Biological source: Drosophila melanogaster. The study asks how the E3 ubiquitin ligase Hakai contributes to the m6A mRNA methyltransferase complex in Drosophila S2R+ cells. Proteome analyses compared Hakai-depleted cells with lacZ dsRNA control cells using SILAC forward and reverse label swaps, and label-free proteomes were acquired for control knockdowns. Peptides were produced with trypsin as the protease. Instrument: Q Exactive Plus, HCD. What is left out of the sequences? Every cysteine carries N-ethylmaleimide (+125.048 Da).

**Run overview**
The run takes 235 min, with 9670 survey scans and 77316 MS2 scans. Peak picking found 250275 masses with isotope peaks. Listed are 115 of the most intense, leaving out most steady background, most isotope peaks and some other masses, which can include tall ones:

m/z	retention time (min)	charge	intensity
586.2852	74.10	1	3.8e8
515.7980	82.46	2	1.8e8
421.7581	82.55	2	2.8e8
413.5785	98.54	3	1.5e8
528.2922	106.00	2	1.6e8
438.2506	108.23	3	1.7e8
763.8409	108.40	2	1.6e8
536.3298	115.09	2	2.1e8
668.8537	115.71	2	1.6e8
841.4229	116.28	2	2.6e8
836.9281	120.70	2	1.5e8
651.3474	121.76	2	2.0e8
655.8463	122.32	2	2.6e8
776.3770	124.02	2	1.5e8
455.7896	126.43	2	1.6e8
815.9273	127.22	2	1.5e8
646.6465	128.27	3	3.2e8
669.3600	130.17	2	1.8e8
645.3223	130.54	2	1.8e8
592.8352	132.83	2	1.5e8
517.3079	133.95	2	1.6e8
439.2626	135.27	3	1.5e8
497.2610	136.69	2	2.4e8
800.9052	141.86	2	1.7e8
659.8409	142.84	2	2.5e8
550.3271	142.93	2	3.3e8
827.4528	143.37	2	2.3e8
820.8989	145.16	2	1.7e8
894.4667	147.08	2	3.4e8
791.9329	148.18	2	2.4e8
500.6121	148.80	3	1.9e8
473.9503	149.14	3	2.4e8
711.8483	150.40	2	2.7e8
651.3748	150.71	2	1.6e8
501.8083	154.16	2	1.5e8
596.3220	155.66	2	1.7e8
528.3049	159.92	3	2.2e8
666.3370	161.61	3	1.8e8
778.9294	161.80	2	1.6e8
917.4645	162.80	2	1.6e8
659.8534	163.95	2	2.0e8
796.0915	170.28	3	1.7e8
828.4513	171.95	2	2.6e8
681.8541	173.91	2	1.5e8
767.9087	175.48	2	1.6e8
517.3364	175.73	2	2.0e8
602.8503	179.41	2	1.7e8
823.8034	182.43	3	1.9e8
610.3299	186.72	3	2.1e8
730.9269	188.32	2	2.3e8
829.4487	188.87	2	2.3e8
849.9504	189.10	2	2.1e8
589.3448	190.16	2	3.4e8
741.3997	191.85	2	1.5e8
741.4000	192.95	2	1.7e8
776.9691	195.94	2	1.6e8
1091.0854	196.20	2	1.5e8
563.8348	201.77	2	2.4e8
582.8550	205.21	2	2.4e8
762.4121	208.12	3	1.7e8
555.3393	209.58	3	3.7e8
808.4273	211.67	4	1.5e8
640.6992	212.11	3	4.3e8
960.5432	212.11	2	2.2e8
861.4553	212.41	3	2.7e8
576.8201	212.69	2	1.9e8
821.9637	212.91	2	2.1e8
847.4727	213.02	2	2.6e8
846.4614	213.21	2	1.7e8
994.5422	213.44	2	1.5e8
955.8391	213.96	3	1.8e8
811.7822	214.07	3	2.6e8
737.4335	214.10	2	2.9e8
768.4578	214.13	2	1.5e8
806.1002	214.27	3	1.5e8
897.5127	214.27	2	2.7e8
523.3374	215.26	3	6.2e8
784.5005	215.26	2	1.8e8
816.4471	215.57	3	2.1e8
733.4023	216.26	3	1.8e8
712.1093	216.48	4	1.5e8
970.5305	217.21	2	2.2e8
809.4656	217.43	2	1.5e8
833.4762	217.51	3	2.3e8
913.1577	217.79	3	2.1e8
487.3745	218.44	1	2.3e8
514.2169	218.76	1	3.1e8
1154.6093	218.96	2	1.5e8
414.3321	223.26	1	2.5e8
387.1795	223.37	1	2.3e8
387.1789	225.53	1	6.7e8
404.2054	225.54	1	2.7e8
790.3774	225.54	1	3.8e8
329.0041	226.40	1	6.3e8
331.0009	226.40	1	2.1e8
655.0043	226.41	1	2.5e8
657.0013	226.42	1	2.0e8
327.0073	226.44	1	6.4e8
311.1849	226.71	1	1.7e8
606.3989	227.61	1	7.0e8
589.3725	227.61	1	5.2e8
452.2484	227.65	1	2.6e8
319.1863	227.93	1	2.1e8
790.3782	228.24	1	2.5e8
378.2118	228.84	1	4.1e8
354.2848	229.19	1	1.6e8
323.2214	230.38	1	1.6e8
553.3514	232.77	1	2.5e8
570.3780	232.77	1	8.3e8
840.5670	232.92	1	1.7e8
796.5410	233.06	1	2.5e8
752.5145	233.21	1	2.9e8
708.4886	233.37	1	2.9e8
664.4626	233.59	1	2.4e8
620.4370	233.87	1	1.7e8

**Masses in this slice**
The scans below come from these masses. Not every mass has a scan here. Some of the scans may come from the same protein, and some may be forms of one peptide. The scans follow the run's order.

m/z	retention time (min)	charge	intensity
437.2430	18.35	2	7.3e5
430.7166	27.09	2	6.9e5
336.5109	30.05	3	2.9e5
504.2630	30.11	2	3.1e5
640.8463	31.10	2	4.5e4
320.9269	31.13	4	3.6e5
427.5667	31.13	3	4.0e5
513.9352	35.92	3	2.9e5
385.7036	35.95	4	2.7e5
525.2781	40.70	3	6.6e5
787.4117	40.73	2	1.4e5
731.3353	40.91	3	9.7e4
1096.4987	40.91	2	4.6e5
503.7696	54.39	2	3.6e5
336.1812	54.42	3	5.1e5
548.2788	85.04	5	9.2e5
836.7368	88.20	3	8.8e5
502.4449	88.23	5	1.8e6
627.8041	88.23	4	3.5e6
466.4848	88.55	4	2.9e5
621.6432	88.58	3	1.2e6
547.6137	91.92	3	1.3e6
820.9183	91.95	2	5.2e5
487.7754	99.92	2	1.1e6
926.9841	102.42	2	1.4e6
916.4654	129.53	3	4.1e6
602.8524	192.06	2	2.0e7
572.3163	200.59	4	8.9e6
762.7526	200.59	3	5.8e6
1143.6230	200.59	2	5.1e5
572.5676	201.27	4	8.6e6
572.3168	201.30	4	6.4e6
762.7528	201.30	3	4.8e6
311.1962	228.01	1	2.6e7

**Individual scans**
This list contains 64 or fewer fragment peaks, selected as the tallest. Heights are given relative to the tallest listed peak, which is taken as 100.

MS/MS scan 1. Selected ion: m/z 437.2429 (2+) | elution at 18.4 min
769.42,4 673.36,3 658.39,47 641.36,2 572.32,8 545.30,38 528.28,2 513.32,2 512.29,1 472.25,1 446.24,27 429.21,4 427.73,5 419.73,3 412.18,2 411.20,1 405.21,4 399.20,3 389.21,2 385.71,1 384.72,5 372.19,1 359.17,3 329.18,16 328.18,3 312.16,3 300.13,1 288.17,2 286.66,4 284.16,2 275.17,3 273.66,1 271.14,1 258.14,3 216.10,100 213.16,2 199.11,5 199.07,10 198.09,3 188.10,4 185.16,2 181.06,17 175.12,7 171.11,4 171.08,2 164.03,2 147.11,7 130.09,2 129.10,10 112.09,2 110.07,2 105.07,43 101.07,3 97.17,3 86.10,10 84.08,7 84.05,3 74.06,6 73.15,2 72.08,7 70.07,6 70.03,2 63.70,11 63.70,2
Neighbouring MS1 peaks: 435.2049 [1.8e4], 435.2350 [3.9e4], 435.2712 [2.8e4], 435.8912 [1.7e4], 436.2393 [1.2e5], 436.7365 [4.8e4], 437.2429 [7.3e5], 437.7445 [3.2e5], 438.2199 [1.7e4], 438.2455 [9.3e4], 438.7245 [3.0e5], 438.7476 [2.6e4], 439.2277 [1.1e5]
Top candidate: SQIVGNQK
Chance of being right: 99%
Fragment matches:
147.11	y1 +K
275.17	y2 +Q
389.21	y3 +N
446.24	y4 +G
545.30	y5 +V
658.39	y6 +I
216.10	b2 +SQ
329.18	b3 +I
129.10	y1-H2O
130.09	y1-NH3
258.14	y2-NH3
372.19	y3-NH3
429.21	y4-NH3
528.28	y5-NH3
641.36	y6-NH3
769.42	y7-NH3
198.09	b2-H2O
199.07	b2-NH3
312.16	b3-NH3
188.10	a2
185.16	int IV-CO
213.16	int IV
271.14	int VGN
300.13	int GNQ
399.20	int VGNQ
72.08	immonium V
84.05	immonium Q-NH3
84.08	immonium K-NH3
86.10	immonium L/I
101.07	immonium Q

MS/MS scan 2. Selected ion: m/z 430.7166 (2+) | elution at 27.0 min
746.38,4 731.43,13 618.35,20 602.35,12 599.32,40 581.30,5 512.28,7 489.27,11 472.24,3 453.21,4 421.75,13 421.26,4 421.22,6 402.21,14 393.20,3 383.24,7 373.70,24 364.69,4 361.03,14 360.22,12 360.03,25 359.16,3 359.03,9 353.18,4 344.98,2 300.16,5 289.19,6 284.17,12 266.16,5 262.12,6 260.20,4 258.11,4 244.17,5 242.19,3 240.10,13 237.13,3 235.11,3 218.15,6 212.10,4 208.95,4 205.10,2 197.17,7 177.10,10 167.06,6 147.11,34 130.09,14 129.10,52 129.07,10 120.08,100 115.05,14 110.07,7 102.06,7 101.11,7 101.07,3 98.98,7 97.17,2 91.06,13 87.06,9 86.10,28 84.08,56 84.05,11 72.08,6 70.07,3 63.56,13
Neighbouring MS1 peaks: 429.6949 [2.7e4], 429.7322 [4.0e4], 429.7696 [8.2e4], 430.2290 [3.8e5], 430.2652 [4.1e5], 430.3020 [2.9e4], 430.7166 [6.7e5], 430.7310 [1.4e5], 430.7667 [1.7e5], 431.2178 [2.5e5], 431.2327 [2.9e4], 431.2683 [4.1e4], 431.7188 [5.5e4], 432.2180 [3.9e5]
Top candidate: GGFSEVHK
Chance of being right: 99%
Fragment matches:
147.11	y1 +K
284.17	y2 +H
383.24	y3 +V
512.28	y4 +E
599.32	y5 +S
300.16	y5^2
746.38	y6 +F
373.70	y6^2
402.21	y7^2 +G
115.05	b2 +GG
262.12	b3 +F
129.10	y1-H2O
130.09	y1-NH3
266.16	y2-H2O
581.30	y5-H2O
364.69	y6-H2O^2
393.20	y7-H2O^2
87.06	a2
177.10	int GF-CO
205.10	int GF
235.11	int FS
237.13	int VH
453.21	int SEVH
72.08	immonium V
84.05	immonium E-H2O
84.08	immonium K-NH3
101.11	immonium K
102.06	immonium E
110.07	immonium H
120.08	immonium F

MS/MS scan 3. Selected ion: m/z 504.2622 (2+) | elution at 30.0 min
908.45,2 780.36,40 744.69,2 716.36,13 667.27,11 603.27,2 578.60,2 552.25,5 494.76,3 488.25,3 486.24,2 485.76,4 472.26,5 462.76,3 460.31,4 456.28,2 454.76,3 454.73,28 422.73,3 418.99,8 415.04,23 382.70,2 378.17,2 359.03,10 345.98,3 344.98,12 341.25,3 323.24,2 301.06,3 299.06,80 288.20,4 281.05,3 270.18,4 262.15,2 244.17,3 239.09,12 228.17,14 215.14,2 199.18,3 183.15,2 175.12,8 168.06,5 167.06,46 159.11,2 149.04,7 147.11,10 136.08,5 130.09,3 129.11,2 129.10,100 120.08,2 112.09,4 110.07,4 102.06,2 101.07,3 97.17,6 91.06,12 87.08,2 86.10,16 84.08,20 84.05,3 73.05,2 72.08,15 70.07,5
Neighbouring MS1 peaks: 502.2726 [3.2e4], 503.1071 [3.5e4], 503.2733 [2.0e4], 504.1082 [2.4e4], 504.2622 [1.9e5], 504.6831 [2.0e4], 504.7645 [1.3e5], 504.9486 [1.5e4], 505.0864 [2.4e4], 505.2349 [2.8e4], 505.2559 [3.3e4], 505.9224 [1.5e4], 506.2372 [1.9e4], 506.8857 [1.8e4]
Top candidate: VKLDEM(ox)TR
Chance of being right: 99%
Fragment matches:
175.12	y1 +R
552.25	y4 +EM(ox)T
667.27	y5 +D
780.36	y6 +L
908.45	y7 +K
454.73	y7^2
228.17	b2 +VK
341.25	b3 +L
456.28	b4 +D
488.25	y4-CH4SO
603.27	y5-CH4SO
716.36	y6-CH4SO
422.73	y7-CH4SO^2
323.24	b3-H2O
472.26	precursor-CH4SO^2
72.08	immonium V
84.05	immonium E-H2O
84.08	immonium K-NH3
86.10	immonium L/I
102.06	immonium E
112.09	immonium R-NH3

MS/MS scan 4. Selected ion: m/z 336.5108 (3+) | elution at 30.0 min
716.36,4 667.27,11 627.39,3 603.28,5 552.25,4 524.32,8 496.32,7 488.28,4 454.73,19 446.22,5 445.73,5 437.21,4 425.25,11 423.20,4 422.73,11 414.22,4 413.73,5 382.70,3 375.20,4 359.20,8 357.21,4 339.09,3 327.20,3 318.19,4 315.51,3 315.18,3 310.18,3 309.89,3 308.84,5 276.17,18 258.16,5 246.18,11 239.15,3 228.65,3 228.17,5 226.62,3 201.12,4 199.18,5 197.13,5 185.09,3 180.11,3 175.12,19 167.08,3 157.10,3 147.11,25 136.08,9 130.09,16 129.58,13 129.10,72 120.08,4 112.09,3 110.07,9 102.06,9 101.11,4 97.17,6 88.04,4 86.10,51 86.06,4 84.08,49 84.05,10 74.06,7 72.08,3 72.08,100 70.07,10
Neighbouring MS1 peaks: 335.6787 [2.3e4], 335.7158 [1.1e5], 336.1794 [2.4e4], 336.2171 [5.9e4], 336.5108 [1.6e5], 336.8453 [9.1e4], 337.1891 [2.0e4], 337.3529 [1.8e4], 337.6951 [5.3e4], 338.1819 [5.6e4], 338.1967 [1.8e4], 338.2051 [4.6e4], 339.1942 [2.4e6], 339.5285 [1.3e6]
The same neutral mass as scan 3, in a different charge state and at about the same time. The peaks in common include scan 3's b2, y1, y4, y5 and y7^2.
Top candidate: VKLDEM(ox)TR
Chance of being right: 99%
Fragment matches:
175.12	y1 +R
276.17	y2 +T
423.20	y3 +M(ox)
552.25	y4 +E
667.27	y5 +D
454.73	y7^2 +KL
228.17	b2 +VK
228.65	b4^2 +LD
258.16	y2-H2O
129.58	y2-H2O^2
359.20	y3-CH4SO
603.28	y5-CH4SO
716.36	y6-CH4SO
422.73	y7-CH4SO^2
445.73	y7-H2O^2
446.22	y7-NH3^2
315.18	precursor-CH4SO^3
357.21	int KLD
72.08	immonium V
74.06	immonium T
84.05	immonium E-H2O
84.08	immonium K-NH3
86.10	immonium L/I
88.04	immonium D
101.11	immonium K
102.06	immonium E
112.09	immonium R-NH3
315.51	precursor-CH4SO^3+i

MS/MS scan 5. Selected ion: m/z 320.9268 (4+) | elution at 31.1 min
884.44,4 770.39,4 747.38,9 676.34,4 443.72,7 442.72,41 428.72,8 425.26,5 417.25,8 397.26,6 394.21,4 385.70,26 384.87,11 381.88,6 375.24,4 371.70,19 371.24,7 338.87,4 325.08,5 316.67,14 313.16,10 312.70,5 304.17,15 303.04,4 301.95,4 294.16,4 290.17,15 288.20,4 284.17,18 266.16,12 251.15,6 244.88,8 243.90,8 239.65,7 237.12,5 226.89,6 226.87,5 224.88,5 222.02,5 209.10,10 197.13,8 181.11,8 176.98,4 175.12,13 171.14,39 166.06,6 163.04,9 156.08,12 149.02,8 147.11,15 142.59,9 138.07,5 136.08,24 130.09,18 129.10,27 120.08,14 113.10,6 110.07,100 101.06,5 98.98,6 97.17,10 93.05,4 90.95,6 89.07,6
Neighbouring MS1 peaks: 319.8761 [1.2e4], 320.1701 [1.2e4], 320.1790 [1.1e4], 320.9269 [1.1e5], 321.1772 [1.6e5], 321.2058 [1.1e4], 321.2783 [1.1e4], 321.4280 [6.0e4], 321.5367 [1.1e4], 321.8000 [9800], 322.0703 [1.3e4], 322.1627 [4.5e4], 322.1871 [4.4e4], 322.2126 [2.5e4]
Top candidate: HALREYNIHK
Chance of being right: 99%
Fragment matches:
147.11	y1 +K
284.17	y2 +H
142.59	y2^2
397.26	y3 +I
381.88	y9^3
209.10	b2 +HA
239.65	b4^2 +LR
304.17	b5^2 +E
770.39	b6 +Y
385.70	b6^2
884.44	b7 +N
442.72	b7^2
129.10	y1-H2O
130.09	y1-NH3
266.16	y2-H2O
181.11	a2
316.67	precursor-NH3^4
251.15	int IH
110.07	immonium H
136.08	immonium Y

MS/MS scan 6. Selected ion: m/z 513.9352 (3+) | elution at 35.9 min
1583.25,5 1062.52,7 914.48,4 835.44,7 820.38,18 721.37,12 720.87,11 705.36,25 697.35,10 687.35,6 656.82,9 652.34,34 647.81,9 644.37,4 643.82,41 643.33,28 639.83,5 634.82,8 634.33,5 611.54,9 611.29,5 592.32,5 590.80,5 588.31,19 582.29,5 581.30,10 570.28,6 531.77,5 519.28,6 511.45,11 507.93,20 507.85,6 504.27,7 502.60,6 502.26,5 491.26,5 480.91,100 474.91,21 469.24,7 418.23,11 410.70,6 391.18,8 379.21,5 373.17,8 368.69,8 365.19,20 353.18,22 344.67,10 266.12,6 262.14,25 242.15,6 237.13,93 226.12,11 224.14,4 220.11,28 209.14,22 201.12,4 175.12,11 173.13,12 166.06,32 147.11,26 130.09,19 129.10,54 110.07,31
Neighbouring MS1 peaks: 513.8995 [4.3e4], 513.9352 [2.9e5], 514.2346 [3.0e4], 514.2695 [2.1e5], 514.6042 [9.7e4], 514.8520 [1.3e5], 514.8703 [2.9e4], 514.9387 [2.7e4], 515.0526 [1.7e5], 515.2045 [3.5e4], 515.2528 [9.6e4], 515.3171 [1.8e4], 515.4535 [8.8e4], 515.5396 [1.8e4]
Top candidate: VHQLNKDWKEDK
Chance of being right: 99%
Fragment matches:
147.11	y1 +K
262.14	y2 +D
391.18	y3 +E
519.28	y4 +K
705.36	y5 +W
353.18	y5^2
820.38	y6 +D
410.70	y6^2
1062.52	y8 +NK
531.77	y8^2
588.31	y9^2 +L
652.34	y10^2 +Q
720.87	y11^2 +H
480.91	y11^3
237.13	b2 +VH
365.19	b3 +Q
592.32	b5 +LN
835.44	b7 +KD
418.23	b7^2
639.83	b10^2 +WKE
697.35	b11^2 +D
129.10	y1-H2O
130.09	y1-NH3
373.17	y3-H2O
687.35	y5-H2O
344.67	y5-NH3^2
643.33	y10-H2O^2
643.82	y10-NH3^2
209.14	a2
507.93	precursor-H2O^3
242.15	int QL
266.12	int HQ
379.21	int HQL
110.07	immonium H
721.37	y11^2+i

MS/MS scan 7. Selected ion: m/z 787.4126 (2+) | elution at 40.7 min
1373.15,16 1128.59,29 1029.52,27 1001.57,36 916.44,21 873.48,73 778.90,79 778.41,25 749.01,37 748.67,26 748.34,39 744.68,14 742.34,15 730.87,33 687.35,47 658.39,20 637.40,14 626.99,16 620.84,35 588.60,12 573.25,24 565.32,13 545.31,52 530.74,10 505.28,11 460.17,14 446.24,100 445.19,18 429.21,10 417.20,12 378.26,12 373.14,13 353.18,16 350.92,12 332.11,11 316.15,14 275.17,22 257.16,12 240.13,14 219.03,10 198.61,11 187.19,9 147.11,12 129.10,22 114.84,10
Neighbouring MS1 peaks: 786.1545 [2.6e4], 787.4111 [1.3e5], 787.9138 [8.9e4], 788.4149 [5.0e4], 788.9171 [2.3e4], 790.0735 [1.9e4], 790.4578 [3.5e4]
Against scan 1, the neutral mass is about 700.34 Da heavier. Shared peaks include scan 1's y1, y2, y4, y5 and y6. Moved by the same mass: scan 1's b2 to 916.44 (b8 here), b3 to 1029.52 (b9 here).
Top candidate: LSDEQKSQIVGNQK
Chance of being right: 99%
Fragment matches:
147.11	y1 +K
275.17	y2 +Q
446.24	y4 +GN
545.31	y5 +V
658.39	y6 +I
873.48	y8 +SQ
1001.57	y9 +K
565.32	y10^2 +Q
687.35	y12^2 +DE
730.87	y13^2 +S
316.15	b3 +LSD
445.19	b4 +E
573.25	b5 +Q
916.44	b8 +KSQ
1029.52	b9 +I
1128.59	b10 +V
129.10	y1-H2O
257.16	y2-H2O
429.21	y4-NH3
620.84	y11-H2O^2
417.20	a4
778.41	precursor-H2O^2
778.90	precursor-NH3^2
332.11	int SDE
373.14	int DEQ
460.17	int SDEQ

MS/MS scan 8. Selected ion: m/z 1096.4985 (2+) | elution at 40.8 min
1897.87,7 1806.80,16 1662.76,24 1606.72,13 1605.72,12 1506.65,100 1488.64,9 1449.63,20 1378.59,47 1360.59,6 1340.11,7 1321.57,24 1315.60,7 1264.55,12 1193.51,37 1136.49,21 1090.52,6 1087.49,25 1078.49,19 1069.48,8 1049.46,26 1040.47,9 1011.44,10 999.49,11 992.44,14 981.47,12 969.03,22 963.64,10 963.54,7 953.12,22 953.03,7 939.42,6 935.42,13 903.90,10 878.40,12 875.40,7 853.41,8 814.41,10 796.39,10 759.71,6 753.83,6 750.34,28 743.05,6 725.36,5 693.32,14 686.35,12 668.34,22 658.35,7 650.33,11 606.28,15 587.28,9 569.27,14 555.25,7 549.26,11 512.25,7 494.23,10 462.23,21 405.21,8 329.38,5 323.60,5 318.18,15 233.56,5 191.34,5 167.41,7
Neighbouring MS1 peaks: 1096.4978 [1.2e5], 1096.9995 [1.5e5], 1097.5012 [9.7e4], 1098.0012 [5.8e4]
Top candidate: LGGSAGSGVGAGGAGSGGGGAGSGSGSGGGK
Chance of being right: 98%
Fragment matches:
318.18	y4
405.21	y5 +S
462.23	y6 +G
549.26	y7 +S
606.28	y8 +G
693.32	y9 +S
750.34	y10 +G
878.40	y12 +GA
935.42	y13 +G
992.44	y14 +G
1049.46	y15 +G
1136.49	y16 +S
1193.51	y17 +G
1264.55	y18 +A
1321.57	y19 +G
1378.59	y20 +G
1449.63	y21 +A
1506.65	y22 +G
753.83	y22^2
1605.72	y23 +V
1662.76	y24 +G
875.40	y25^2 +S
1806.80	y26 +G
903.90	y26^2
939.42	y27^2 +A
1011.44	y29^2 +GS
587.28	b8
686.35	b9 +V
814.41	b11 +GA
999.49	b14 +GGA
1360.59	y20-H2O
1488.64	y22-H2O
512.25	b7-H2O
569.27	b8-H2O
668.34	b9-H2O
725.36	b10-H2O
796.39	b11-H2O
853.41	b12-H2O
981.47	b14-H2O
658.35	a9
1087.49	precursor-H2O^2
1606.72	y23+i

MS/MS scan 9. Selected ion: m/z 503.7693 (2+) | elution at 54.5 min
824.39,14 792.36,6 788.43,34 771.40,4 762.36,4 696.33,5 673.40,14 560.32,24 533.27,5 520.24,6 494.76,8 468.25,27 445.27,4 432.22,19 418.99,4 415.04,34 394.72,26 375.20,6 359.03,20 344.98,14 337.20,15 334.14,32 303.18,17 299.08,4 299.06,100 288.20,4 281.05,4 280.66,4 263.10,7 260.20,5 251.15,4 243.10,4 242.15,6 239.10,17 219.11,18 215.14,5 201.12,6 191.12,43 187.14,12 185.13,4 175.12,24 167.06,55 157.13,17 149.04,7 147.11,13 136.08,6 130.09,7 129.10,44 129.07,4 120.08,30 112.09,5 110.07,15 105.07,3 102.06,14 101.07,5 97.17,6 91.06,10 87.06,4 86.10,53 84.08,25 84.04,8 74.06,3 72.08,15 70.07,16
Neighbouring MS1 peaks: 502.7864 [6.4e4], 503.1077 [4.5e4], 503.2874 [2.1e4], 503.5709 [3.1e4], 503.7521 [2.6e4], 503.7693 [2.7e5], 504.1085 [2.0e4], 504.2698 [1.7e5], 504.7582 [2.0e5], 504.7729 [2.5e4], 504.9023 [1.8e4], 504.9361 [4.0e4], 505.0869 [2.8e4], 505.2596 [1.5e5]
Top candidate: AFDLKEQR
Chance of being right: 99%
Fragment matches:
175.12	y1 +R
303.18	y2 +Q
432.22	y3 +E
560.32	y4 +K
280.66	y4^2
673.40	y5 +L
337.20	y5^2
788.43	y6 +D
394.72	y6^2
468.25	y7^2 +F
219.11	b2 +AF
334.14	b3 +D
771.40	y6-NH3
191.12	a2
494.76	precursor-H2O^2
84.04	immonium E-H2O
84.08	immonium K-NH3
86.10	immonium L/I
101.07	immonium Q
102.06	immonium E
112.09	immonium R-NH3
120.08	immonium F
Probably mixed in: AIGAYSAEAR (2+, m/z 504.76): b2 185.13, b3 242.15, y3 375.20, y5 533.27, y6 696.33, y8 824.39

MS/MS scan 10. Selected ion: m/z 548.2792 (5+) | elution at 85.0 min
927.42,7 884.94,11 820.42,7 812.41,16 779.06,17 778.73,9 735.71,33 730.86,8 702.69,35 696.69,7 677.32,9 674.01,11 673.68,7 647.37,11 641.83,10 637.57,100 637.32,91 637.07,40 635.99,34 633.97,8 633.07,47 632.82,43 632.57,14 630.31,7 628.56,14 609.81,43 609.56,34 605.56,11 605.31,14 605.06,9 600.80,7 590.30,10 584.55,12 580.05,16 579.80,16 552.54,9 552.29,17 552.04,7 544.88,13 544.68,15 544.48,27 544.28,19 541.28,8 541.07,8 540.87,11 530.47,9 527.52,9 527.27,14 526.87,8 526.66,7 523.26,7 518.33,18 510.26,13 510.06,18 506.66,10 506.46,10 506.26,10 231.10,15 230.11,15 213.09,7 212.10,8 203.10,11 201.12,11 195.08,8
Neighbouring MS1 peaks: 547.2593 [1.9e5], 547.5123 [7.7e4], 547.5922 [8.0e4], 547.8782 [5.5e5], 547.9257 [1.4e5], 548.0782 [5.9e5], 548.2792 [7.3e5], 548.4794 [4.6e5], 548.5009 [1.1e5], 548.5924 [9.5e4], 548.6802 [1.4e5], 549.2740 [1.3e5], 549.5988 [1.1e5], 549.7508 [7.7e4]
Top candidate: ATQTEVSLHELQEREAEHESGKVK isolated at M+2
Chance of being right: 90%
Fragment matches:
518.33	y5
647.37	y6 +E
820.42	y14^2
884.94	y15^2 +E
590.30	y15^3
635.99	y16^3 +H
673.68	y17^3 +L
702.69	y18^3 +S
735.71	y19^3 +V
778.73	y20^3 +E
812.41	y21^3 +T
630.31	b6
605.31	b11^2
544.28	precursor-H2O^5
544.48	precursor-NH3^5
544.68	precursor-NH3^5+i
544.88	precursor-NH3^5+2i
674.01	y17^3+i
779.06	y20^3+i

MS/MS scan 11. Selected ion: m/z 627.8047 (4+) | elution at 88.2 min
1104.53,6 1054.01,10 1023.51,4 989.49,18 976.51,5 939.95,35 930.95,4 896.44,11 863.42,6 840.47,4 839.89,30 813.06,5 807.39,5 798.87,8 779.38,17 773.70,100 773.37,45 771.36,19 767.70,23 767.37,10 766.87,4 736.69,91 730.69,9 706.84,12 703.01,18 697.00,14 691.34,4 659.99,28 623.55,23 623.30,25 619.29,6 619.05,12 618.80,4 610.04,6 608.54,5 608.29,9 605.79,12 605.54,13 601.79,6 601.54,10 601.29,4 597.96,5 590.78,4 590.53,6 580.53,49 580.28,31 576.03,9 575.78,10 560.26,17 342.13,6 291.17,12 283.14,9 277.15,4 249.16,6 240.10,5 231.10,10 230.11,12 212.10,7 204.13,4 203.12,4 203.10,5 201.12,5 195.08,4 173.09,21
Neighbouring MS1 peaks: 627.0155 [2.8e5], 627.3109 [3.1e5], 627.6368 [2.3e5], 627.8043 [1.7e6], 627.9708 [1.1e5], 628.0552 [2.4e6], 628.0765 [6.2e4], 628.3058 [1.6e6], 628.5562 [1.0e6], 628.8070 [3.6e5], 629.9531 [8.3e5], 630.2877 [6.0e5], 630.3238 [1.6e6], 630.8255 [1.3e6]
Top candidate: ATQTEVSLHELQEREAEHESGK
Chance of being right: 99%
Fragment matches:
204.13	y2 +GK
291.17	y3 +S
706.84	y12^2
771.36	y13^2 +E
839.89	y14^2 +H
560.26	y14^3
896.44	y15^2 +L
597.96	y15^3
939.95	y16^2 +S
989.49	y17^2 +V
659.99	y17^3
1054.01	y18^2 +E
703.01	y18^3
1104.53	y19^2 +T
736.69	y19^3
779.38	y20^3 +Q
813.06	y21^3 +T
610.04	y21^4
173.09	b2 +AT
697.00	b18^3
930.95	y16-H2O^2
283.14	b3-H2O
623.30	precursor-H2O^4
623.55	precursor-NH3^4
201.12	int SL
203.10	int TE-CO
212.10	int TQ-H2O
230.11	int TQ
231.10	int TE

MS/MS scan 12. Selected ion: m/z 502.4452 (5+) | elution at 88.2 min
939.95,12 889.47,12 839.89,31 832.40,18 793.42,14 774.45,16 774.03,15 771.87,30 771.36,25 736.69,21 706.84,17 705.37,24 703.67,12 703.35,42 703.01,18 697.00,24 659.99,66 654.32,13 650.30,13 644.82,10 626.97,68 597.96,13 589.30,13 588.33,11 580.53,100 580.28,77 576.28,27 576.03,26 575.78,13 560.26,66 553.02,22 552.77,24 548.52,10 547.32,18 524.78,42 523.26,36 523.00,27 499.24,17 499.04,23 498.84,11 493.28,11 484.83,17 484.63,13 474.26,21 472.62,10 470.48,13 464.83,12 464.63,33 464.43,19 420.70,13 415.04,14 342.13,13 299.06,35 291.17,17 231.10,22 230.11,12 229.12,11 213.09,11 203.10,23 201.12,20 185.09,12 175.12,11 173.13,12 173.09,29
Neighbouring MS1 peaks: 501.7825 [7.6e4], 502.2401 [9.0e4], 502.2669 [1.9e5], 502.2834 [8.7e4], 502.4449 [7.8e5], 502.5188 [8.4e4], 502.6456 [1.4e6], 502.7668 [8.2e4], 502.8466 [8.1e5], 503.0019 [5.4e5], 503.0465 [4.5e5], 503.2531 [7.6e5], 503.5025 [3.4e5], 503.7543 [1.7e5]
Same neutral mass as scan 11, in a different charge state and at about the same time. Recurring here: that scan's y13^2, y14^2, y14^3, y15^3, y16^2, y17^3, y18^3 and y19^3.
Top candidate: ATQTEVSLHELQEREAEHESGK
Chance of being right: 99%
Fragment matches:
291.17	y3 +SGK
650.30	y11^2
706.84	y12^2 +L
771.36	y13^2 +E
839.89	y14^2 +H
560.26	y14^3
597.96	y15^3 +L
939.95	y16^2 +S
626.97	y16^3
659.99	y17^3 +V
703.01	y18^3 +E
736.69	y19^3 +T
173.09	b2 +AT
697.00	b18^3
498.84	precursor-H2O^5
499.04	precursor-NH3^5
493.28	int LHEL
499.24	precursor-NH3^5+i
771.87	y13^2+i

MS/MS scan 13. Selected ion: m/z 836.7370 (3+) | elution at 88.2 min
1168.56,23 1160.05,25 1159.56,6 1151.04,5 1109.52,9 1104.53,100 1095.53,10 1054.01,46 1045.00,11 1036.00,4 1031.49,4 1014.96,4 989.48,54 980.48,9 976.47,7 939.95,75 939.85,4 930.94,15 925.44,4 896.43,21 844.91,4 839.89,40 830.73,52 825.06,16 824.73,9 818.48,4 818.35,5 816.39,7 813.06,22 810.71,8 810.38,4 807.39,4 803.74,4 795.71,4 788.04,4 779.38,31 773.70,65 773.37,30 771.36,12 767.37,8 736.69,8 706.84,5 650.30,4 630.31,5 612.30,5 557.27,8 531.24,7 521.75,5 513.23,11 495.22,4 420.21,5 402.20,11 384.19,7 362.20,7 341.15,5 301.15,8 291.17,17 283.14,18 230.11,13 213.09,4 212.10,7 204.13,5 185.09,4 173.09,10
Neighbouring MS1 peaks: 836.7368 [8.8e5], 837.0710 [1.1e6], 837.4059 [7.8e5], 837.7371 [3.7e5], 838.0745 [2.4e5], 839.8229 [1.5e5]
The same neutral mass as scan 12, at another charge and at about the same time. Recurring here: that scan's b2, y3, y11^2, y12^2, y13^2, y14^2, y16^2 and y19^3.
Top candidate: ATQTEVSLHELQEREAEHESGK
Chance of being right: 99%
Fragment matches:
204.13	y2 +GK
291.17	y3 +S
420.21	y4 +E
557.27	y5 +H
521.75	y9^2
650.30	y11^2 +QE
706.84	y12^2 +L
771.36	y13^2 +E
839.89	y14^2 +H
896.43	y15^2 +L
939.95	y16^2 +S
989.48	y17^2 +V
1054.01	y18^2 +E
1104.53	y19^2 +T
736.69	y19^3
1168.56	y20^2 +Q
779.38	y20^3
813.06	y21^3 +T
173.09	b2 +AT
301.15	b3 +Q
402.20	b4 +T
531.24	b5 +E
630.31	b6 +V
976.47	b17^2
1045.00	b18^2 +H
1109.52	b19^2 +E
930.94	y16-H2O^2
980.48	y17-H2O^2
1095.53	y19-H2O^2
1159.56	y20-H2O^2
1160.05	y20-NH3^2
283.14	b3-H2O
384.19	b4-H2O
513.23	b5-H2O
612.30	b6-H2O
1036.00	b18-H2O^2
830.73	precursor-H2O^3
212.10	int TQ-H2O
230.11	int TQ

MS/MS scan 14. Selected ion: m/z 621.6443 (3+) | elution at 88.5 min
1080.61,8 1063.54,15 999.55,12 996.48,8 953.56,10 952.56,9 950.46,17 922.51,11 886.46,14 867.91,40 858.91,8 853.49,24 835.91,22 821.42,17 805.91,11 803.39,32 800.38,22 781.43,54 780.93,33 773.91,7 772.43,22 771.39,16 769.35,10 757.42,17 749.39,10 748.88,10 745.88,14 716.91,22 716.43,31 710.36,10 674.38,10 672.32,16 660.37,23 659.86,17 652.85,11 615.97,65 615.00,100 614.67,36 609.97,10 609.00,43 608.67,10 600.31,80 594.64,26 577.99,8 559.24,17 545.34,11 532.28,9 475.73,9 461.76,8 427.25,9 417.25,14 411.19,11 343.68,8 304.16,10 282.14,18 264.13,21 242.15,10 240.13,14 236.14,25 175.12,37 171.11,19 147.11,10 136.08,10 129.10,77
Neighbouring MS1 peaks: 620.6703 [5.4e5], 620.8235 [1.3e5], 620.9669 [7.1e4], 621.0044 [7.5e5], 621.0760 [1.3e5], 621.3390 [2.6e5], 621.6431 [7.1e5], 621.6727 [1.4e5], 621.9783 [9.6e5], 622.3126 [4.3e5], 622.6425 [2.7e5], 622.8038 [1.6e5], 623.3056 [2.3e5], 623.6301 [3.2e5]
Top candidate: KEDADLQLEM(ox)EKLER
Chance of being right: 99%
Fragment matches:
175.12	y1 +R
304.16	y2 +E
417.25	y3 +L
545.34	y4 +K
674.38	y5 +E
821.42	y6 +M(ox)
950.46	y7 +E
475.73	y7^2
1063.54	y8 +L
532.28	y8^2
652.85	y10^2 +LQ
710.36	y11^2 +D
745.88	y12^2 +A
803.39	y13^2 +D
867.91	y14^2 +E
559.24	b5
672.32	b6 +L
800.38	b7 +Q
757.42	y6-CH4SO
886.46	y7-CH4SO
999.55	y8-CH4SO
771.39	y13-CH4SO^2
835.91	y14-CH4SO^2
858.91	y14-H2O^2
240.13	b2-H2O
600.31	precursor-CH4SO^3
615.97	precursor-NH3^3

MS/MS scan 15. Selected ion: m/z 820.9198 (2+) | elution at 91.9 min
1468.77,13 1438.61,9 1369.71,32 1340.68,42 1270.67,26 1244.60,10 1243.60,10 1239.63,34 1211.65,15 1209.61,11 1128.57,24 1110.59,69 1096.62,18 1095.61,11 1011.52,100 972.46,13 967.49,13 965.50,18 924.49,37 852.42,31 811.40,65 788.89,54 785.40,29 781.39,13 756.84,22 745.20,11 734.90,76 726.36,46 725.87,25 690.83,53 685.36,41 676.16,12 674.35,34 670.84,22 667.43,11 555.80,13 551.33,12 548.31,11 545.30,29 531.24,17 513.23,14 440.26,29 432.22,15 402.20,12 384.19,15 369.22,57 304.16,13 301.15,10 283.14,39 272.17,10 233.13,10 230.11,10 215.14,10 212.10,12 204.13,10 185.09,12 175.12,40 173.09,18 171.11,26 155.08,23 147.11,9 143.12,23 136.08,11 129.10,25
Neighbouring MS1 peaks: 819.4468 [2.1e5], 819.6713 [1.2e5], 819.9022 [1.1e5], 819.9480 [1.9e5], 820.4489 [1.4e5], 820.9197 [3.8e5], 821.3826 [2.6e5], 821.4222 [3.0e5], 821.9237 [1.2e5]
Against scan 13, this peptide measures about 867.36 Da lighter. Shared peaks include scan 13's b2, b3, b4 and b5. Shifted by that mass, divided by the ion's charge: scan 13's y17^2 to 555.80 (y9^2 here), y19^2 to 670.84 (y11^2 here).
Top candidate: ATQTEVSLHELQER
Chance of being right: 90%
Fragment matches:
175.12	y1 +R
304.16	y2 +E
432.22	y3 +Q
545.30	y4 +L
674.35	y5 +E
811.40	y6 +H
924.49	y7 +L
1011.52	y8 +S
1110.59	y9 +V
555.80	y9^2
1239.63	y10 +E
1340.68	y11 +T
670.84	y11^2
785.40	y13^2 +TQ
173.09	b2 +AT
301.15	b3 +Q
402.20	b4 +T
531.24	b5 +E
967.49	b9
1209.61	b11 +EL
725.87	y12-H2O^2
726.36	y12-NH3^2
155.08	b2-H2O
283.14	b3-H2O
384.19	b4-H2O
513.23	b5-H2O
212.10	int TQ-H2O
230.11	int TQ
Probably mixed in: AVVGTDGEEIVKAPPR (2+, m/z 819.45): b2 171.11, y2 272.17, y3 369.22, y4 440.26, y6 667.43, y10 1095.61

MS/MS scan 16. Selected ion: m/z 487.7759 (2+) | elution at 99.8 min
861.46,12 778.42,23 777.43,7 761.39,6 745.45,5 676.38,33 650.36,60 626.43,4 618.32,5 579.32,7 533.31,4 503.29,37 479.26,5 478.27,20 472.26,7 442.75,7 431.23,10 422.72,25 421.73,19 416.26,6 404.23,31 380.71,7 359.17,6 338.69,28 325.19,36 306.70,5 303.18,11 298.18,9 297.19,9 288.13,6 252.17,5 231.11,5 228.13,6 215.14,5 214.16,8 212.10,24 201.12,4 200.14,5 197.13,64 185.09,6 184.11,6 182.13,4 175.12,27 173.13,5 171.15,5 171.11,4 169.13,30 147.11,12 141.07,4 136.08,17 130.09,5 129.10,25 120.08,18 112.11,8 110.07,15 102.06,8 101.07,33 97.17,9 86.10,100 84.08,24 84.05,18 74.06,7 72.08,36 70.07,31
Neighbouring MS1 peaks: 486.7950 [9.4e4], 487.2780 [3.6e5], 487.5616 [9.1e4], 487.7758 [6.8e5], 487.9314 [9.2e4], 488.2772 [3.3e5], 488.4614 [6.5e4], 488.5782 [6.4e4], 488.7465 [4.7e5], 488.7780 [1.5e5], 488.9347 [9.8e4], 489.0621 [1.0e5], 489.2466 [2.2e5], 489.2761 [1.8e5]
Top candidate: not identified

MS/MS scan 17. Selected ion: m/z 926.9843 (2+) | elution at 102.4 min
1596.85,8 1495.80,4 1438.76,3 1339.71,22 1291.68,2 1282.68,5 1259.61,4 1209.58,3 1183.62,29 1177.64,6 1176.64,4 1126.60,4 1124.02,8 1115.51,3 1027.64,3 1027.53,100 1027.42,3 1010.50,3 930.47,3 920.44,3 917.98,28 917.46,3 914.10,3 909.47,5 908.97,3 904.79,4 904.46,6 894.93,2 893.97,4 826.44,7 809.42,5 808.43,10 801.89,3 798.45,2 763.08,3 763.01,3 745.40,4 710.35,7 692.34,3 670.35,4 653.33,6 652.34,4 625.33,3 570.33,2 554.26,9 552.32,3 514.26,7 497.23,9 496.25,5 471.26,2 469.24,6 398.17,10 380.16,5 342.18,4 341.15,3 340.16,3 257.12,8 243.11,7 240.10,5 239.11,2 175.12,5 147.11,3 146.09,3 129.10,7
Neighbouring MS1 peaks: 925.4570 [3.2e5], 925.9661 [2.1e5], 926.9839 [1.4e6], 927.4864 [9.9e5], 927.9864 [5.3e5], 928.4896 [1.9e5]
Top candidate: QQTGVGVGVPGGAGGNTAGLR
Chance of being right: 99%
Fragment matches:
175.12	y1 +R
745.40	y8
930.47	y11 +GGA
1027.53	y12 +P
1126.60	y13 +V
1183.62	y14 +G
1282.68	y15 +V
1339.71	y16 +G
1495.80	y18 +GV
1596.85	y19 +T
257.12	b2 +QQ
514.26	b5 +TGV
670.35	b7 +GV
826.44	b9 +GV
1010.50	y12-NH3
239.11	b2-H2O
240.10	b2-NH3
340.16	b3-H2O
341.15	b3-NH3
398.17	b4-NH3
496.25	b5-H2O
497.23	b5-NH3
554.26	b6-NH3
652.34	b7-H2O
653.33	b7-NH3
710.35	b8-NH3
808.43	b9-H2O
809.42	b9-NH3
798.45	a9
917.98	precursor-H2O^2
243.11	int GGAG

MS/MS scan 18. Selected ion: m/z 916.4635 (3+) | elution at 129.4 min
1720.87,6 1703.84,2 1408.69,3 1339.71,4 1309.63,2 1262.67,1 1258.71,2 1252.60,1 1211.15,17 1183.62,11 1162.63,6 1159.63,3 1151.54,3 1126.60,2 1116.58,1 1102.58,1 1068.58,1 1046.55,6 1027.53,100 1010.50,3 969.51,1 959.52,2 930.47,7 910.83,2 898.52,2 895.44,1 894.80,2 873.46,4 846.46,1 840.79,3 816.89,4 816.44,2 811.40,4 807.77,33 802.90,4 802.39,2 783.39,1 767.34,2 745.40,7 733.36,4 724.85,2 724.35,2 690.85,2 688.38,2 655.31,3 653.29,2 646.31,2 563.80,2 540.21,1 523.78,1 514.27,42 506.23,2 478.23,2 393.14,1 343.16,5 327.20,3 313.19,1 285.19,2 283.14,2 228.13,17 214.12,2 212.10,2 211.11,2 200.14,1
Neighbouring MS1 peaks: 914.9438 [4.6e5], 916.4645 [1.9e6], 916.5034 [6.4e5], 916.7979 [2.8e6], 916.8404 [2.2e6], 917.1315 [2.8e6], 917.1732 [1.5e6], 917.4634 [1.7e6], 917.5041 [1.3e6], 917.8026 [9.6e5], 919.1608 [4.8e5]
Relative to scan 17, the neutral mass is about 894.41 Da heavier. Shared peaks include that scan's y8, y11, y12, y13, y14 and y16. Shifted by that mass: scan 17's b2 to 1151.54 (b9 here), b5 to 1408.69 (b12 here), b9 to 1720.87 (b16 here).
Top candidate: INDYFNKQQTGVGVGVPGGAGGNTAGLR
Chance of being right: 99%
Fragment matches:
688.38	y7
745.40	y8 +G
816.44	y9 +A
873.46	y10 +G
930.47	y11 +G
1027.53	y12 +P
514.27	y12^2
1126.60	y13 +V
563.80	y13^2
1183.62	y14 +G
1339.71	y16 +GV
228.13	b2 +IN
343.16	b3 +D
506.23	b4 +Y
653.29	b5 +F
767.34	b6 +N
895.44	b7 +K
1151.54	b9 +QQ
1252.60	b10 +T
1309.63	b11 +G
655.31	b11^2
1408.69	b12 +V
733.36	b13^2 +G
811.40	b15^2 +VG
1720.87	b16 +V
1010.50	y12-NH3
211.11	b2-NH3
646.31	b11-H2O^2
724.35	b13-H2O^2
724.85	b13-NH3^2
802.39	b15-H2O^2
802.90	b15-NH3^2
1703.84	b16-NH3
200.14	a2
478.23	a4
212.10	int PGG
214.12	int GVG
283.14	int PGGA
313.19	int GVGV
393.14	int NDY
540.21	int NDYF
Probably mixed in: INVPPQQVQKDEIVISGEKDAVAAAK (3+, m/z 916.50): b3 327.20, y10 959.52, y11 1046.55, y12 1159.63, y13 1258.71

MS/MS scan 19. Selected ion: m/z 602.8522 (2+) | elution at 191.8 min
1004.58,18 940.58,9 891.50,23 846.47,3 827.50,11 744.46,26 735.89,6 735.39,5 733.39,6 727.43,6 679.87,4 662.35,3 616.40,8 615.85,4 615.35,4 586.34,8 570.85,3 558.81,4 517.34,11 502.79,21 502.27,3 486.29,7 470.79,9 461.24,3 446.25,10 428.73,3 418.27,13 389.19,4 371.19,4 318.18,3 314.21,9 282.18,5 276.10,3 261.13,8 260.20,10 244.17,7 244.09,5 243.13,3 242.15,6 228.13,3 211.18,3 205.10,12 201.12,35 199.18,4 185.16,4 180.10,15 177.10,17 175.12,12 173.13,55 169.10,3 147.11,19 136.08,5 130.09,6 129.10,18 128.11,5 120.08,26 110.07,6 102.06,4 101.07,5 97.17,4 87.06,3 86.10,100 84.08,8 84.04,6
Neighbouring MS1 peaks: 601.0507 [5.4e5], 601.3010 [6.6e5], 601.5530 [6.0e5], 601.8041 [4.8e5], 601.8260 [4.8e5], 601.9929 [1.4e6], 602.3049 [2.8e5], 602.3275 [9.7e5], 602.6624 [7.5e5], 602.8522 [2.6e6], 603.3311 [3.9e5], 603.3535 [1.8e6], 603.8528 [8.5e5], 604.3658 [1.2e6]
Top candidate: SIIM(ox)QVVSALK
Chance of being right: 99%
Fragment matches:
147.11	y1 +K
260.20	y2 +L
418.27	y4 +SA
517.34	y5 +V
616.40	y6 +V
744.46	y7 +Q
891.50	y8 +M(ox)
446.25	y8^2
1004.58	y9 +I
502.79	y9^2
201.12	b2 +SI
314.21	b3 +I
461.24	b4 +M(ox)
129.10	y1-H2O
130.09	y1-NH3
727.43	y7-NH3
827.50	y8-CH4SO
940.58	y9-CH4SO
470.79	y9-CH4SO^2
173.13	a2
570.85	precursor-CH4SO^2
228.13	int QV
261.13	int IM(ox)
276.10	int M(ox)Q
389.19	int IM(ox)Q
502.27	int IIM(ox)Q
84.04	immonium Q-NH3
84.08	immonium K-NH3
86.10	immonium L/I
101.07	immonium Q

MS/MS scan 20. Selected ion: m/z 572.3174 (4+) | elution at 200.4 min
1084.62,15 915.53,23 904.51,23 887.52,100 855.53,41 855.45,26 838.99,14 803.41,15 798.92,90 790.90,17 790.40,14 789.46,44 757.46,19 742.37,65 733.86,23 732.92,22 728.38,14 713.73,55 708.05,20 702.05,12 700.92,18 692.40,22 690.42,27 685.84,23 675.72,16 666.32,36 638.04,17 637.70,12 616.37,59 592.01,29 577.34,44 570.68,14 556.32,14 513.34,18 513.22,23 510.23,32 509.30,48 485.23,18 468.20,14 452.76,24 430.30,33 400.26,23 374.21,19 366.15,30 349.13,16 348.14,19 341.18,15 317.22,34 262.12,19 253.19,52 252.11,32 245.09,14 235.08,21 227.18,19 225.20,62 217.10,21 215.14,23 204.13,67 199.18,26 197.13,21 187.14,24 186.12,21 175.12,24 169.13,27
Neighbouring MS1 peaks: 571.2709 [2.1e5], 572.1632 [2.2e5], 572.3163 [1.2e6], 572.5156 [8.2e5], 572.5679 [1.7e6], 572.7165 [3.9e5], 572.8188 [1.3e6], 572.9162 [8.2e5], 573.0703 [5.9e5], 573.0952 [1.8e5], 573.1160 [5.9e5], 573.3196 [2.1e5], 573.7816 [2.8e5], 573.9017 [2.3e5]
Top candidate: FNNHPVLNDRYLLLM(ox)LLGK
Chance of being right: 99%
Fragment matches:
204.13	y2 +GK
317.22	y3 +L
430.30	y4 +L
577.34	y5 +M(ox)
690.42	y6 +L
732.92	y12^2
789.46	y13^2 +L
838.99	y14^2 +V
887.52	y15^2 +P
592.01	y15^3
637.70	y16^3 +H
675.72	y17^3 +N
713.73	y18^3 +N
262.12	b2 +FN
513.22	b4 +NH
685.84	b11^2
742.37	b12^2 +L
798.92	b13^2 +L
186.12	y2-H2O
513.34	y5-CH4SO
700.92	y12-CH4SO^2
757.46	y13-CH4SO^2
855.53	y15-CH4SO^2
245.09	b2-NH3
733.86	b12-NH3^2
790.40	b13-NH3^2
485.23	a4
556.32	precursor-CH4SO^4
169.13	int PV-CO
197.13	int PV
199.18	int LL-CO
227.18	int LL
252.11	int NH
366.15	int NNH
374.21	int LLM(ox)
638.04	y16^3+i
790.90	b13-NH3^2+i

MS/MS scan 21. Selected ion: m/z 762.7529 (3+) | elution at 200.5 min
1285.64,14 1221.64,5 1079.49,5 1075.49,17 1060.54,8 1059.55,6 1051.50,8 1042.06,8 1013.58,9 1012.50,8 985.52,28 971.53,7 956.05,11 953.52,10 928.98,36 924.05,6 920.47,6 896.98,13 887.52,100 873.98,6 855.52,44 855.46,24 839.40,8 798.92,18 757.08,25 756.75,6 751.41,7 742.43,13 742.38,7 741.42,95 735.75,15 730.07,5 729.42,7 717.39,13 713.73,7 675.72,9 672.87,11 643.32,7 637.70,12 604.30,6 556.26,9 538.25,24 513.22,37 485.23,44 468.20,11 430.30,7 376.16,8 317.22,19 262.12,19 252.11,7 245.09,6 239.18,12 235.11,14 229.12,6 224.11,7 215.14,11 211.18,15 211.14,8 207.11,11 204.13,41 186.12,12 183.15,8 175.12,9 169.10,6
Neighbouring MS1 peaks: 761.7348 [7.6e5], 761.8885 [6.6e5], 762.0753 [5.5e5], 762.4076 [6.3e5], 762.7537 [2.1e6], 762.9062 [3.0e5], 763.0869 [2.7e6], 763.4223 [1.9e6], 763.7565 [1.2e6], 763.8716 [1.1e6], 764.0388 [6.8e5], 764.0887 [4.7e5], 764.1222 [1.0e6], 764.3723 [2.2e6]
Same neutral mass as scan 20, in a different charge state and at about the same time. Shared peaks include that scan's b13^2, y2, y3, y4, y15^2, y16^3, y17^3 and y18^3.
Top candidate: FNNHPVLNDRYLLLM(ox)LLGK
Chance of being right: 99%
Fragment matches:
204.13	y2 +GK
317.22	y3 +L
430.30	y4 +L
887.52	y15^2
956.05	y16^2 +H
637.70	y16^3
675.72	y17^3 +N
713.73	y18^3 +N
262.12	b2 +FN
376.16	b3 +N
513.22	b4 +H
1051.50	b9
604.30	b10^2 +R
742.38	b12^2 +YL
798.92	b13^2 +L
855.46	b14^2 +L
928.98	b15^2 +M(ox)
985.52	b16^2 +L
1042.06	b17^2 +L
186.12	y2-H2O
855.52	y15-CH4SO^2
924.05	y16-CH4SO^2
245.09	b2-NH3
920.47	b15-NH3^2
485.23	a4
741.42	precursor-CH4SO^3
756.75	precursor-H2O^3
757.08	precursor-NH3^3
224.11	int NH-CO
252.11	int NH

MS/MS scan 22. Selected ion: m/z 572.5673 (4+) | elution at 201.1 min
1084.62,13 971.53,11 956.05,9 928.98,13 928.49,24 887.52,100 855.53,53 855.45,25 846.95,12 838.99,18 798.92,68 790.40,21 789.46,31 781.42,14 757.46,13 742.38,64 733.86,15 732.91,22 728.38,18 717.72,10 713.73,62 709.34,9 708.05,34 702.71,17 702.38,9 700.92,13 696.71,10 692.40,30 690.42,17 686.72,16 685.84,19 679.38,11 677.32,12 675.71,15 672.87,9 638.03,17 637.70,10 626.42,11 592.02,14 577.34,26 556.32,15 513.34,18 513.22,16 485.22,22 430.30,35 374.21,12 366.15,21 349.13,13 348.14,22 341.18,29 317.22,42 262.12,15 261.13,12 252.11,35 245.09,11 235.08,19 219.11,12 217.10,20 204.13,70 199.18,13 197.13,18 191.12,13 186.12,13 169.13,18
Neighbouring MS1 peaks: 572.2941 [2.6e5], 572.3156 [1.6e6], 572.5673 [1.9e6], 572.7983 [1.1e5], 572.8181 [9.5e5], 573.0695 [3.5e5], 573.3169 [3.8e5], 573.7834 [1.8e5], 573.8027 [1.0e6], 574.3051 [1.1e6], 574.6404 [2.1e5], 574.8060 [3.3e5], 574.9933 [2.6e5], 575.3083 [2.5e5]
Top candidate: FNNHPVLNDRYLLLM(ox)LLGK isolated at M+1
Chance of being right: 99%
Fragment matches:
204.13	y2 +GK
317.22	y3 +L
430.30	y4 +L
577.34	y5 +M(ox)
690.42	y6 +L
732.91	y12^2
789.46	y13^2 +L
838.99	y14^2 +V
887.52	y15^2 +P
592.02	y15^3
956.05	y16^2 +H
637.70	y16^3
675.71	y17^3 +N
713.73	y18^3 +N
262.12	b2 +FN
513.22	b4 +NH
709.34	b6 +PV
685.84	b11^2
742.38	b12^2 +L
798.92	b13^2 +L
928.98	b15^2 +LM(ox)
186.12	y2-H2O
513.34	y5-CH4SO
626.42	y6-CH4SO
700.92	y12-CH4SO^2
757.46	y13-CH4SO^2
855.53	y15-CH4SO^2
245.09	b2-NH3
677.32	b11-NH3^2
733.86	b12-NH3^2
790.40	b13-NH3^2
846.95	b14-NH3^2
485.22	a4
556.32	precursor-CH4SO^4
169.13	int PV-CO
197.13	int PV
252.11	int NH
261.13	int LM(ox)
366.15	int NNH
374.21	int LLM(ox)
638.03	y16^3+i

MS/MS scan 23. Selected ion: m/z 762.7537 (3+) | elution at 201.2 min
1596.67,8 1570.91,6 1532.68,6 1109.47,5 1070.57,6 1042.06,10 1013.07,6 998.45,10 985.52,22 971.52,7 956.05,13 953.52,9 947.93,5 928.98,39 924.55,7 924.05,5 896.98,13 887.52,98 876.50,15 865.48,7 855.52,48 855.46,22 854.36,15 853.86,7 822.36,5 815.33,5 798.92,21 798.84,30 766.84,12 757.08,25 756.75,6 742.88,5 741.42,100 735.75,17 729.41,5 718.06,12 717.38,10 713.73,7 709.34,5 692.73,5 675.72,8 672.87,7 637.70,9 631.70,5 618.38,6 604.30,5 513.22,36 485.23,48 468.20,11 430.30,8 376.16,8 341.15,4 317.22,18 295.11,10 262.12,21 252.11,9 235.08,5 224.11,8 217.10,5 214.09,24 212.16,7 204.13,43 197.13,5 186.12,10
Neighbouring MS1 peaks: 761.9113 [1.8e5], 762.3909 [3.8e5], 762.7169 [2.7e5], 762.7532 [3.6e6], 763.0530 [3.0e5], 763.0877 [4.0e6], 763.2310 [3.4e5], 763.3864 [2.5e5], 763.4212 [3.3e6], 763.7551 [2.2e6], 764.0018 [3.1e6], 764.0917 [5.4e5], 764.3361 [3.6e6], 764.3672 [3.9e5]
The same neutral mass as scan 20, in a different charge state. Shared peaks include scan 20's b13^2, y2, y3, y4, y15^2, y16^3, y17^3 and y18^3.
Top candidate: FNNHPVLNDRYLLLM(ox)LLGK
Chance of being right: 99%
Fragment matches:
204.13	y2 +GK
317.22	y3 +L
430.30	y4 +L
618.38	y10^2
887.52	y15^2
956.05	y16^2 +H
637.70	y16^3
1013.07	y17^2 +N
675.72	y17^3
713.73	y18^3 +N
262.12	b2 +FN
376.16	b3 +N
513.22	b4 +H
709.34	b6 +PV
604.30	b10^2
798.92	b13^2 +YLL
855.46	b14^2 +L
928.98	b15^2 +M(ox)
985.52	b16^2 +L
1042.06	b17^2 +L
1070.57	b18^2 +G
186.12	y2-H2O
855.52	y15-CH4SO^2
924.05	y16-CH4SO^2
485.23	a4
741.42	precursor-CH4SO^3
756.75	precursor-H2O^3
757.08	precursor-NH3^3
197.13	int PV
224.11	int NH-CO
252.11	int NH
924.55	y16-CH4SO^2+i

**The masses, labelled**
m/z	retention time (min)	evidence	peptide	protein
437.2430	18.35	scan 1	SQIVGNQK	Tlk
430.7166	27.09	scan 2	GGFSEVHK	Tlk
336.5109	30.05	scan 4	VKLDEM(ox)TR	Tlk
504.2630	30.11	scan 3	VKLDEM(ox)TR	Tlk
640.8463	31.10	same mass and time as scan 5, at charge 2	HALREYNIHK	Tlk
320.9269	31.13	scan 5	HALREYNIHK	Tlk
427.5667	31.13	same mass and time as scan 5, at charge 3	HALREYNIHK	Tlk
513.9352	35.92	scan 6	VHQLNKDWKEDK	Tlk
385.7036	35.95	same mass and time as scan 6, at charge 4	VHQLNKDWKEDK	Tlk
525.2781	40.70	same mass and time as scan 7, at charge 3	LSDEQKSQIVGNQK	Tlk
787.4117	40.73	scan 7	LSDEQKSQIVGNQK	Tlk
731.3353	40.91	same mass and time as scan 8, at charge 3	LGGSAGSGVGAGGAGSGGGGAGSGSGSGGGK	Tlk
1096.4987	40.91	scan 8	LGGSAGSGVGAGGAGSGGGGAGSGSGSGGGK	Tlk
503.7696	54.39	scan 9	AFDLKEQR	Tlk
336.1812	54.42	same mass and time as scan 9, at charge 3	AFDLKEQR	Tlk
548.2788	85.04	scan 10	ATQTEVSLHELQEREAEHESGKVK isolated at M+2	Tlk
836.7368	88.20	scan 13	ATQTEVSLHELQEREAEHESGK	Tlk
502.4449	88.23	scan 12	ATQTEVSLHELQEREAEHESGK	Tlk
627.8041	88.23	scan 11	ATQTEVSLHELQEREAEHESGK	Tlk
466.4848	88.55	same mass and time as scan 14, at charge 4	KEDADLQLEM(ox)EKLER	Tlk
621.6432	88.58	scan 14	KEDADLQLEM(ox)EKLER	Tlk
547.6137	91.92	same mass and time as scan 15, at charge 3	ATQTEVSLHELQER	Tlk
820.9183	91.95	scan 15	ATQTEVSLHELQER	Tlk
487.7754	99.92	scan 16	no label	-
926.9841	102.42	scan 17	QQTGVGVGVPGGAGGNTAGLR	Tlk
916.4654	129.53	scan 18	INDYFNKQQTGVGVGVPGGAGGNTAGLR	Tlk
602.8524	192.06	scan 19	SIIM(ox)QVVSALK	Tlk
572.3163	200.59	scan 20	FNNHPVLNDRYLLLM(ox)LLGK	Tlk
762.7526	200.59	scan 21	FNNHPVLNDRYLLLM(ox)LLGK	Tlk
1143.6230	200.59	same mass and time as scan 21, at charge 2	FNNHPVLNDRYLLLM(ox)LLGK	Tlk
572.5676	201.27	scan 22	FNNHPVLNDRYLLLM(ox)LLGK isolated at M+1	Tlk
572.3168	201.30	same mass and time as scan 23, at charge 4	FNNHPVLNDRYLLLM(ox)LLGK	Tlk
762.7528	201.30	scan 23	FNNHPVLNDRYLLLM(ox)LLGK	Tlk
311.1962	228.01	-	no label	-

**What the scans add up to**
- Scans 1, 2, 3, 4, 5, 6, 7, 8, 9, 10, 11, 12, 13, 14, 15, 17, 18, 19, 20, 21, 22 and 23: 16 peptides of non-specific serine/threonine protein kinase (Tlk, B7Z126). These scans cover residues 511-541, 555-582, 784-827, 1106-1120, 1140-1174, 1180-1191, 1198-1207 and 1257-1267 of its 1489 residues.